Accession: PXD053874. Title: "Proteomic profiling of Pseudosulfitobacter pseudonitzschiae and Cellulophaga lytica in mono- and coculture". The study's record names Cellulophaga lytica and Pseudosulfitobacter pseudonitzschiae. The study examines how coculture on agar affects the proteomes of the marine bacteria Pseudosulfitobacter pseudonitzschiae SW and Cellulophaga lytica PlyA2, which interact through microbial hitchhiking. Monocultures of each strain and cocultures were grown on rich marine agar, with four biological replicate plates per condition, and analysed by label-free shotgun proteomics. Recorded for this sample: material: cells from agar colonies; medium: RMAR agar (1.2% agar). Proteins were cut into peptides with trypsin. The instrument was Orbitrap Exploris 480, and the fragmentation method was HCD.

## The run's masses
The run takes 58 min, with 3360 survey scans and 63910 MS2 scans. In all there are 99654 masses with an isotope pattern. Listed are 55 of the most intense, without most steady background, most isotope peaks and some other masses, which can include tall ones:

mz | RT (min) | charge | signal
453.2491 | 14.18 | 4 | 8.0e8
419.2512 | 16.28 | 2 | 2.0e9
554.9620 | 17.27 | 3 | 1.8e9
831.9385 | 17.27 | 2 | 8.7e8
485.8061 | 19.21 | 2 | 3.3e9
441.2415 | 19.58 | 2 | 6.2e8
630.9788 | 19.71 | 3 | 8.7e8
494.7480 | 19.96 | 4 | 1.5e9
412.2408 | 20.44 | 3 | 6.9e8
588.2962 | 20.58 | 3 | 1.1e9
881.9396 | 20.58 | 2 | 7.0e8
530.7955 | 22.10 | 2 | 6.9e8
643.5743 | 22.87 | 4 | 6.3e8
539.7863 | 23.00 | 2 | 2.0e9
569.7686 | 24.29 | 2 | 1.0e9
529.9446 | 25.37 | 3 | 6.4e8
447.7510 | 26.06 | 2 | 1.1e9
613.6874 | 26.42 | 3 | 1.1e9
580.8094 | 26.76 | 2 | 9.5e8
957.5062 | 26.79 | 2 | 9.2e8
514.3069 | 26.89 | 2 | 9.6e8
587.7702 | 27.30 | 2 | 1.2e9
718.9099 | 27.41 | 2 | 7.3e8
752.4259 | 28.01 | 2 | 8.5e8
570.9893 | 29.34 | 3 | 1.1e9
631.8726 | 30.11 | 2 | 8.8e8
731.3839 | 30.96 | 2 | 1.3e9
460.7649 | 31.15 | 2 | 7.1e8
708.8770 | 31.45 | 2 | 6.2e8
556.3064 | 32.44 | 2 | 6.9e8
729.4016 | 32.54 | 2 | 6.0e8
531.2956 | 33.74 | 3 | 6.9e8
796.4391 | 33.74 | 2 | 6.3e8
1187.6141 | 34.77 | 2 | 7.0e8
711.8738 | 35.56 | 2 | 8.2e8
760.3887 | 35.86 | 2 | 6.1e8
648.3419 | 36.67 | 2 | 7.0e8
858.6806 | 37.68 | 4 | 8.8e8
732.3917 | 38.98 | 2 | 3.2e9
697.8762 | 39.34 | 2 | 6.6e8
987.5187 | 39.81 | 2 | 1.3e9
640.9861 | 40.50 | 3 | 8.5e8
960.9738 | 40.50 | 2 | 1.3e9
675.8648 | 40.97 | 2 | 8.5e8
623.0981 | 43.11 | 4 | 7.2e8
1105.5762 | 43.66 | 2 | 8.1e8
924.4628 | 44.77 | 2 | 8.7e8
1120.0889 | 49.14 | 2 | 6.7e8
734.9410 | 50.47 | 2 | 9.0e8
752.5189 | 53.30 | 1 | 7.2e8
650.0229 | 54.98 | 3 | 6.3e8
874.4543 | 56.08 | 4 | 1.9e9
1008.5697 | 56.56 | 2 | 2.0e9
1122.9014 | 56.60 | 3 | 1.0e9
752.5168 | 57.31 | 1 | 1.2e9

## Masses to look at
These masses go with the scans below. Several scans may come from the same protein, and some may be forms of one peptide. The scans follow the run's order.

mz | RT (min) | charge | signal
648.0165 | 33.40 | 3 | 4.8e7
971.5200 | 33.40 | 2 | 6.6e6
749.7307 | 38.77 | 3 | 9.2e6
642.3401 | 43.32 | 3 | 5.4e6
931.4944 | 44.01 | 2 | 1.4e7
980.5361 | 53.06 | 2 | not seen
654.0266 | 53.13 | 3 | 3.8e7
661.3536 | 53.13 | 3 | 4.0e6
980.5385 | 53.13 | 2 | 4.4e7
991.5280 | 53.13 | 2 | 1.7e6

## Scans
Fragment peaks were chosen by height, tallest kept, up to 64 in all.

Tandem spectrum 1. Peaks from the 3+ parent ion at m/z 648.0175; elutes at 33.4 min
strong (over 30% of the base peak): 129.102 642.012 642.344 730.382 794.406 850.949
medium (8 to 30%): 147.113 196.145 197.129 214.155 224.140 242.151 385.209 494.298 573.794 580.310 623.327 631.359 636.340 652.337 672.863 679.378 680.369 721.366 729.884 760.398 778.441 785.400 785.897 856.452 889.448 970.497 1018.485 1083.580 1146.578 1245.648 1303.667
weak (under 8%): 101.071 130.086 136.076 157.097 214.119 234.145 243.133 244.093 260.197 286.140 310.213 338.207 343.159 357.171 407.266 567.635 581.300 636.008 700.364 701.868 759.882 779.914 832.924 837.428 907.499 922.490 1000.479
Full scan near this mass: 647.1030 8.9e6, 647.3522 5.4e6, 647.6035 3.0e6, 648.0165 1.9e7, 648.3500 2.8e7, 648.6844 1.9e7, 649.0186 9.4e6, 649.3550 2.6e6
Peaks accounted for:
a1 101.07
y1-H2O 129.10
y1-NH3 130.09
y1 147.11
NV internal 214.12
a2 214.16
b2-H2O 224.14
b2 242.15
IE internal 243.13
EN internal 244.09
y2 260.20
b3-NH3 338.21
y3 407.27
y4 494.30
y14^3+ 567.64
y9^2+ 573.79
b5-H2O 580.31
y10^2+ 623.33
y5 631.36
prec-H2O^3+ 642.01
prec-NH3^3+ 642.34
y11^2+ 672.86
b6-H2O 679.38
b6-NH3 680.37
y12-NH3^2+ 721.37
y12^2+ 729.88
y12^2+ isotope 730.38
b13-NH3^2+ 759.88
y6 760.40
b7-H2O 778.44
y13-H2O^2+ 785.40
y13-NH3^2+ 785.90
y13^2+ 794.41
b14-H2O^2+ 832.92
y14^2+ 850.95
y7 889.45
y8-H2O 1000.48
y8 1018.49
y9 1146.58
y10 1245.65
Leading candidate: QLIENVVKEEEHSFLK, confident, 99%
Source protein: Alanine--tRNA ligase (alaS, F0RBR1)

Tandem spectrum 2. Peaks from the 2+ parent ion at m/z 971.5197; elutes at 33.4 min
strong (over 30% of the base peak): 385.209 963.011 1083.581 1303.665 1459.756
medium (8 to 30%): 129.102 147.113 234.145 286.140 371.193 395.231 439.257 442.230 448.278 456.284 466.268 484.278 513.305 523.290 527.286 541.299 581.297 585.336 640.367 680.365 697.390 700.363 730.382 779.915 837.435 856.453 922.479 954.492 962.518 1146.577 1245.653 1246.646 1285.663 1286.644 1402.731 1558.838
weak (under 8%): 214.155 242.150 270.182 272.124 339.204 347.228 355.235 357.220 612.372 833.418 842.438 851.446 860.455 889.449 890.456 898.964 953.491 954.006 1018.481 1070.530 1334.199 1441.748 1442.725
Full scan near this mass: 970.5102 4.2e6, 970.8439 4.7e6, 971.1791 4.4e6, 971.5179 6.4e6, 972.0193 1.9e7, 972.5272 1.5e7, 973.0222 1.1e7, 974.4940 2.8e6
Same neutral mass as scan 1, in a different charge state and at about the same time. Shared peaks include scan 1's b2, y1, y7, y8, y9 and y10.
Peaks accounted for:
y1-H2O 129.10
y1 147.11
a2 214.16
b2 242.15
b3 355.24
ENVV internal 442.23
a4 456.28
b4-H2O 466.27
b4 484.28
b5-NH3 581.30
b6-NH3 680.37
b6 697.39
b14-NH3^2+ 833.42
y14-NH3^2+ 842.44
y7 889.45
prec-H2O^2+ 962.52
prec-NH3^2+ 963.01
y8 1018.48
y9 1146.58
y10 1245.65
y12-NH3 1441.75
Leading candidate: QLIENVVKEEEHSFLK, confident, 99%
Source protein: Alanine--tRNA ligase (alaS, F0RBR1)

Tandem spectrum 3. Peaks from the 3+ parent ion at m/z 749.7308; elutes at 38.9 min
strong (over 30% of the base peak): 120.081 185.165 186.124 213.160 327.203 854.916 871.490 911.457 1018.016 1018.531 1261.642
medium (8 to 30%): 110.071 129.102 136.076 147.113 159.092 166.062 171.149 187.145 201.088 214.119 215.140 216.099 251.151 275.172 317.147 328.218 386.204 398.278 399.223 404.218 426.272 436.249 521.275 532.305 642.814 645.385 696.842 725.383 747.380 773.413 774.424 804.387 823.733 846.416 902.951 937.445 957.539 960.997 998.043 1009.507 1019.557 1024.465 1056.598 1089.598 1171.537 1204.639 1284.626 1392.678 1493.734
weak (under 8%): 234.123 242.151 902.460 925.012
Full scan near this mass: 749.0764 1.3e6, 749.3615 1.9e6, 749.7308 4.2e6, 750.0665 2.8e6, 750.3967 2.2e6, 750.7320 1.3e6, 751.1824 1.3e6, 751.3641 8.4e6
Peaks accounted for:
imm F 120.08
y1-H2O 129.10
y1 147.11
a2 185.17
VN-CO internal 186.12
LT-CO internal 187.15
b2 213.16
VN internal 214.12
LT internal 215.14
TN internal 216.10
y2 275.17
TNT internal 317.15
b3 327.20
y3-H2O 386.20
a4 398.28
y3 404.22
b4 426.27
y7^2+ 436.25
y4 532.31
y5 645.39
y12^2+ 696.84
PELKEQ internal 725.38
y13^2+ 747.38
y6 774.42
y14^2+ 804.39
y15-NH3^2+ 846.42
y15^2+ 854.92
y7 871.49
y16-H2O^2+ 902.46
y16-NH3^2+ 902.95
y16^2+ 911.46
y17^2+ 961.00
y18-NH3^2+ 1009.51
y18^2+ 1018.02
y9 1089.60
y10 1204.64
y11 1261.64
y12 1392.68
y13 1493.73
Leading candidate: LVNVLTNTMGDAFPELKEQK, confident, 99%
Source protein: Alanine--tRNA ligase (alaS, F0RBR1)

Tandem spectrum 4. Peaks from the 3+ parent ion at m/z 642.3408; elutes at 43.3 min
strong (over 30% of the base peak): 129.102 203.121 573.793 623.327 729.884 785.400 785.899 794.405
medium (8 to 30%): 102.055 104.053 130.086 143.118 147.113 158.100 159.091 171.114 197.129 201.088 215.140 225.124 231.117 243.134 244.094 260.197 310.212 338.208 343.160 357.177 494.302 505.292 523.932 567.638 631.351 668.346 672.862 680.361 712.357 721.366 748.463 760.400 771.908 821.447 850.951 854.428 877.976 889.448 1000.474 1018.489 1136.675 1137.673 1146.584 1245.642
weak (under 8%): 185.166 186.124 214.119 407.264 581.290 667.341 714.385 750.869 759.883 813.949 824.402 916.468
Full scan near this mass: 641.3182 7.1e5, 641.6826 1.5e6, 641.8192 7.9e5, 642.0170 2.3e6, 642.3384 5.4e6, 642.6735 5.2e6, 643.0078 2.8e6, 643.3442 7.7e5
Against scan 2, the neutral mass is about 17.02 Da lighter. Shared peaks include that scan's y1, y7, y8, y9 and y10. Shifted by that mass: that scan's b2 to 225.12, b3 to 338.21, b6 to 680.36.
Peaks accounted for:
imm E 102.06
y1-H2O 129.10
y1-NH3 130.09
y1 147.11
NV-CO internal 186.12
a2 197.13
NV internal 214.12
IE-CO internal 215.14
b2 225.12
IE internal 243.13
EN internal 244.09
y2 260.20
a3 310.21
b3 338.21
ENV internal 343.16
IEN internal 357.18
y3 407.26
y4 494.30
y14^3+ 567.64
y9^2+ 573.79
b5 581.29
y10^2+ 623.33
y5 631.35
y11^2+ 672.86
b6 680.36
y12-NH3^2+ 721.37
y12^2+ 729.88
b13-H2O^2+ 750.87
b13^2+ 759.88
y6 760.40
y13-H2O^2+ 785.40
y13-NH3^2+ 785.90
y13^2+ 794.41
b14-H2O^2+ 824.40
y14^2+ 850.95
y7 889.45
y8-H2O 1000.47
y8 1018.49
y9 1146.58
y10 1245.64
Leading candidate: [Gln->pyro-Glu]-QLIENVVKEEEHSFLK, confident, 99%
Source protein: Alanine--tRNA ligase (alaS, F0RBR1)

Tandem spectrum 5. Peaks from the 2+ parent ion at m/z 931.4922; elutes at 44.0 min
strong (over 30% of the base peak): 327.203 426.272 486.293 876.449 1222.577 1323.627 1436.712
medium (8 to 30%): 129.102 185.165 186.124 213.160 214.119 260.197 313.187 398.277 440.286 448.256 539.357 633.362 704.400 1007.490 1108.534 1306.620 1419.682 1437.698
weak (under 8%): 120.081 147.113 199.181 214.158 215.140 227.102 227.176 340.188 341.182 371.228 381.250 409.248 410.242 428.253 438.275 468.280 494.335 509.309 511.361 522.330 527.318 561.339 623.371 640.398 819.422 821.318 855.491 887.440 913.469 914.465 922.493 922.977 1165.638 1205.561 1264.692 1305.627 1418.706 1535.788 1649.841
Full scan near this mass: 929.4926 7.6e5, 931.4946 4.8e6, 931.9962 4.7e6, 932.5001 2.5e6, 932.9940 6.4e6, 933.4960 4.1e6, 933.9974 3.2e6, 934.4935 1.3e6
Relative to scan 3, the neutral mass is about 385.20 Da lighter. The peaks in common include scan 3's b2, b3, b4 and y1. Shifted by that mass: scan 3's y7 to 486.29 (y4 here), y9 to 704.40 (y6 here), y10 to 819.42 (y7 here), y11 to 876.45 (y8 here), y12 to 1007.49 (y9 here).
Peaks accounted for:
imm F 120.08
y1-H2O 129.10
y1 147.11
a2 185.17
VN-CO internal 186.12
b2 213.16
VN internal 214.12
LT internal 215.14
PE internal 227.10
y2 260.20
VNV internal 313.19
b3 327.20
PEL internal 340.19
y3-H2O 371.23
a4 398.28
b4-NH3 409.25
b4 426.27
NVLT internal 428.25
y4-H2O 468.28
y4 486.29
a5 511.36
b5-NH3 522.33
b5 539.36
b6-NH3 623.37
y5 633.36
b6 640.40
y6 704.40
y7 819.42
b8 855.49
y8 876.45
prec-H2O^2+ 922.49
prec-NH3^2+ 922.98
y9 1007.49
y10 1108.53
y11-NH3 1205.56
y11 1222.58
y12-H2O 1305.63
y12-H2O isotope 1306.62
y12 1323.63
y13-H2O 1418.71
y13-NH3 1419.68
y13 1436.71
y14 1535.79
Leading candidate: LVNVLTNTMGDAFPELK, confident, 99%
Source protein: Alanine--tRNA ligase (alaS, F0RBR1)

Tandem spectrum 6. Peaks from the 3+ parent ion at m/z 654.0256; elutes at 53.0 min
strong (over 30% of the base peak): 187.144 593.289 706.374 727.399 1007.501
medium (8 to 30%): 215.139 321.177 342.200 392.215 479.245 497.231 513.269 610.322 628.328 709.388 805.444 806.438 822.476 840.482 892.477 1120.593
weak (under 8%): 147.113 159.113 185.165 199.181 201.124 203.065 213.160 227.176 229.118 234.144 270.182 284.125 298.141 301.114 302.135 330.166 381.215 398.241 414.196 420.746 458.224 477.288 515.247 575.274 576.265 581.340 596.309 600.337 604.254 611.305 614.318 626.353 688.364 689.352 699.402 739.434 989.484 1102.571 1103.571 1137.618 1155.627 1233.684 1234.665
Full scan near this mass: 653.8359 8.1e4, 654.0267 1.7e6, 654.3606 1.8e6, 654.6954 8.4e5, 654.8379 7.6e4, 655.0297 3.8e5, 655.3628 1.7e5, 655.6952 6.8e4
Peaks accounted for:
y1 147.11
LV-CO internal 185.17
a2 187.14
LL-CO internal 199.18
LD-CO internal 201.12
DS internal 203.07
LV internal 213.16
b2 215.14
LL internal 227.18
LD internal 229.12
y2 234.14
GLV internal 270.18
DSV-H2O internal 284.13
DQG internal 301.11
DSV internal 302.14
y3 321.18
b3 330.17
LLD internal 342.20
y4 392.22
QGLV internal 398.24
LDQG internal 414.20
b4 458.22
y5 479.25
b5-H2O 497.23
b5 515.25
y6-H2O 575.27
y6-NH3 576.27
y6 593.29
a6 600.34
b6-H2O 610.32
b6-NH3 611.31
b6 628.33
y7-H2O 688.36
y7-NH3 689.35
a7 699.40
y7 706.37
b7-H2O 709.39
b7 727.40
y8 805.44
b8-H2O 822.48
b8 840.48
y9 892.48
y10-H2O 989.48
y10 1007.50
y11-H2O 1102.57
y11-NH3 1103.57
y11 1120.59
b11-H2O 1137.62
b11 1155.63
y12 1233.68
Leading candidate: TLDQGLVLLDSVINSASSK, confident, 99%
Source protein: Alanine--tRNA ligase (alaS, F0RBR1)

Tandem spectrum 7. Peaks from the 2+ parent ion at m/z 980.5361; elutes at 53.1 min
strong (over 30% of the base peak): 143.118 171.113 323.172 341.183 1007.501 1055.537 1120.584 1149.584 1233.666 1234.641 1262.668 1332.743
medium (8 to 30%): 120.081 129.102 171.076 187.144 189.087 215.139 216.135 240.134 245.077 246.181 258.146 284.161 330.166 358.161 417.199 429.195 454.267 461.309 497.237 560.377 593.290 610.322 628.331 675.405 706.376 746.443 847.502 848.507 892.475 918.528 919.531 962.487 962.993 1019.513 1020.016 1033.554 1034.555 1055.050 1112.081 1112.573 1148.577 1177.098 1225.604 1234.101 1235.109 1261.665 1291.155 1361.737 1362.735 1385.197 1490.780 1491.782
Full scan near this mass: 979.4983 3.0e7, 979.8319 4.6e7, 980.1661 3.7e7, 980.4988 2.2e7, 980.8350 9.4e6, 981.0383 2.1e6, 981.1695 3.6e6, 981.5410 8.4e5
The same neutral mass as scan 6, at another charge and at about the same time. Shared peaks include scan 6's b3, b6, y6, y7, y9, y10, y11 and y12.
Peaks accounted for:
y1-H2O 129.10
a2 187.14
b2 215.14
y2-H2O 216.14
b3 330.17
b5-H2O 497.24
y6 593.29
b6-H2O 610.32
b6 628.33
y7 706.38
y9 892.48
y10 1007.50
y11 1120.58
y12 1233.67
y13 1332.74
Leading candidate: TLDQGLVLLDSVINSASSK, confident, 99%
Source protein: Alanine--tRNA ligase (alaS, F0RBR1)

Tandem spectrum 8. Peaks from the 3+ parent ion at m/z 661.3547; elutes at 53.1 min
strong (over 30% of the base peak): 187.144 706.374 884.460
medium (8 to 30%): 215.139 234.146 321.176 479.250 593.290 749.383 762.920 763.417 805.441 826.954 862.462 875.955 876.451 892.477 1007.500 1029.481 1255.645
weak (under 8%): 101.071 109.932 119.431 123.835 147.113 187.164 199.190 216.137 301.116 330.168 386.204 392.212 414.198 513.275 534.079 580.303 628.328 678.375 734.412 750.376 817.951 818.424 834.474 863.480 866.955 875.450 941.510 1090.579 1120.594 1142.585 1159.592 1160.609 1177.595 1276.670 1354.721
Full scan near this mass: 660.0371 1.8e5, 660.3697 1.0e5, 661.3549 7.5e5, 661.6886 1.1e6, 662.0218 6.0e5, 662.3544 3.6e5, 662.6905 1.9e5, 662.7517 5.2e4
Relative to scan 7, this peptide measures about 21.98 Da heavier. Shared peaks include that scan's b2, b3, b6, y6, y7 and y9. Moved by the same mass: that scan's y10 to 1029.48, y11 to 1142.59, y12 to 1255.65, y13 to 1354.72.
Peaks accounted for:
imm Q 101.07
y1 147.11
a2 187.14
b2 215.14
y2-H2O 216.14
y2 234.15
DQG internal 301.12
y3 321.18
b3 330.17
INSA internal 386.20
y4 392.21
LDQG internal 414.20
y5 479.25
y6 593.29
b6 628.33
y7 706.37
y14^2+ 734.41
y15^2+ 762.92
y15^2+ isotope 763.42
y8 805.44
y16-H2O^2+ 817.95
y16-NH3^2+ 818.42
y16^2+ 826.95
y9-NH3 875.45
y17-NH3^2+ 875.96
y17-NH3^2+ isotope 876.45
y17^2+ 884.46
y9 892.48
y10 1029.48
b10 1090.58
y11 1142.59
b11-H2O 1159.59
b11 1177.60
y12 1255.65
b12 1276.67
y13 1354.72
Leading candidate: TLDQGLVLLDSVINSASSK plus a sodium ion in place of a proton (+21.982 Da), site not determined, fairly confident, 90%
Source protein: Alanine--tRNA ligase (alaS, F0RBR1)

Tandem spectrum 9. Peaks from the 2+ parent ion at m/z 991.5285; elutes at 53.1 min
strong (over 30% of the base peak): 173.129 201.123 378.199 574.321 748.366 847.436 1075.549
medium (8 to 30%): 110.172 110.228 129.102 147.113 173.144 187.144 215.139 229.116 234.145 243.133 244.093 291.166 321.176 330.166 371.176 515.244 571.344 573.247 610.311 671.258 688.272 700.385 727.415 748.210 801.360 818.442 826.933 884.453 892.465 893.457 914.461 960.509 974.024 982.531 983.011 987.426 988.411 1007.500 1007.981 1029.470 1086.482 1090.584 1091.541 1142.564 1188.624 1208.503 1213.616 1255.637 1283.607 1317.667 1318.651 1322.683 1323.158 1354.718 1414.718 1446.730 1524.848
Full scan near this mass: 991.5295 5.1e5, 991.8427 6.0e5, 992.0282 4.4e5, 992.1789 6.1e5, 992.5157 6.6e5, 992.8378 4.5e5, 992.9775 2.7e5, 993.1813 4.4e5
The same neutral mass as scan 8, in a different charge state and at about the same time. Recurring here: that scan's y2, y3, y9, y10, y11, y12, y13 and y17^2+.
Peaks accounted for:
y1-H2O 129.10
y1 147.11
a2 187.14
b2 215.14
y2 234.15
y3 321.18
b3 330.17
b5 515.24
b6-H2O 610.31
y16-NH3^2+ 818.44
y16^2+ 826.93
y17^2+ 884.45
y9 892.47
prec-H2O^2+ 982.53
prec-NH3^2+ 983.01
y10 1029.47
b10 1090.58
y11 1142.56
y12 1255.64
y13 1354.72
y15 1524.85
Leading candidate: TLDQGLVLLDSVINSASSK with a sodium ion in place of a proton (+21.982 Da) (unlocalised), fairly confident, 90%
Source protein: Alanine--tRNA ligase (alaS, F0RBR1)

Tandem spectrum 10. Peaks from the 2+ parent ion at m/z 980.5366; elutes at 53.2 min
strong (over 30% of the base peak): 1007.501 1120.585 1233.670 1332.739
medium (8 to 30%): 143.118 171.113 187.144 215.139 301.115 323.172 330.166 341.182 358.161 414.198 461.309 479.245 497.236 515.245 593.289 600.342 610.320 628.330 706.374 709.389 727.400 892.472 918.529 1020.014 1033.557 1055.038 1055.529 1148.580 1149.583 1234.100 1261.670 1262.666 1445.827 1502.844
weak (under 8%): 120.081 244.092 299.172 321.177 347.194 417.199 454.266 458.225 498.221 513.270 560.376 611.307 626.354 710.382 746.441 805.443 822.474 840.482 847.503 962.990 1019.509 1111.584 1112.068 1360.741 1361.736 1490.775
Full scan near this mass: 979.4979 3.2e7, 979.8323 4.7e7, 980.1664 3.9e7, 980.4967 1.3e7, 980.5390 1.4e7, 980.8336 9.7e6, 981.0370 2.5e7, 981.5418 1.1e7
Same precursor as scan 7 and at about the same time. Shared peaks include that scan's b6, y6, y7, y9, y10, y11, y12 and y13.
Peaks accounted for:
GL-CO internal 143.12
GL internal 171.11
a2 187.14
b2 215.14
DQ internal 244.09
QGL internal 299.17
DQG internal 301.12
y3 321.18
b3 330.17
LDQG internal 414.20
b4 458.23
y5 479.25
b5-H2O 497.24
b5-NH3 498.22
b5 515.25
y6 593.29
b6-H2O 610.32
b6-NH3 611.31
b6 628.33
y7 706.37
b7-H2O 709.39
b7 727.40
y8 805.44
b8-H2O 822.47
b8 840.48
y9 892.47
y10 1007.50
y11 1120.59
y12 1233.67
y13 1332.74
y14 1445.83
y15 1502.84
Leading candidate: TLDQGLVLLDSVINSASSK, confident, 99%
Source protein: Alanine--tRNA ligase (alaS, F0RBR1)

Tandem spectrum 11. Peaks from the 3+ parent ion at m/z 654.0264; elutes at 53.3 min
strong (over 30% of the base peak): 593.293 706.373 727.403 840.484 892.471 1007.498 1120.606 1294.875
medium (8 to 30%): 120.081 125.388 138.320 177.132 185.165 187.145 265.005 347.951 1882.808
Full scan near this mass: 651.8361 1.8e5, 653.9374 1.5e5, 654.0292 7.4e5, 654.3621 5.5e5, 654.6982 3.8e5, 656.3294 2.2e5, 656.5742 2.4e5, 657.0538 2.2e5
The same neutral mass as scan 7, at another charge and at about the same time. The peaks in common include that scan's y6, y7, y9, y10 and y11.
Peaks accounted for:
a2 187.15
y6 593.29
y7 706.37
b7 727.40
b8 840.48
y9 892.47
y10 1007.50
y11 1120.61
Leading candidate: TLDQGLVLLDSVINSASSK, fairly confident, 90%
Source protein: Alanine--tRNA ligase (alaS, F0RBR1)

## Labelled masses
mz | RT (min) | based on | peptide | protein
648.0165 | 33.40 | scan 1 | QLIENVVKEEEHSFLK | alaS
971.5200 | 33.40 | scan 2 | QLIENVVKEEEHSFLK | alaS
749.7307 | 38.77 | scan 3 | LVNVLTNTMGDAFPELKEQK | alaS
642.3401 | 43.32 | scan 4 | [Gln->pyro-Glu]-QLIENVVKEEEHSFLK | alaS
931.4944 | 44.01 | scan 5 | LVNVLTNTMGDAFPELK | alaS
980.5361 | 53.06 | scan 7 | TLDQGLVLLDSVINSASSK | alaS
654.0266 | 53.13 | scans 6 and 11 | TLDQGLVLLDSVINSASSK | alaS
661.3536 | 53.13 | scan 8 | TLDQGLVLLDSVINSASSK with a sodium ion in place of a proton (+21.982 Da) (unlocalised) | alaS
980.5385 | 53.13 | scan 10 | TLDQGLVLLDSVINSASSK | alaS
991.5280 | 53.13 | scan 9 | TLDQGLVLLDSVINSASSK with a sodium ion in place of a proton (+21.982 Da) (unlocalised) | alaS

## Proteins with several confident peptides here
- Scans 1, 2, 3, 4, 5, 6, 7, 8, 9, 10 and 11: 4 peptides of Alanine--tRNA ligase (alaS, F0RBR1). These scans cover residues 338-392 of its 871 residues.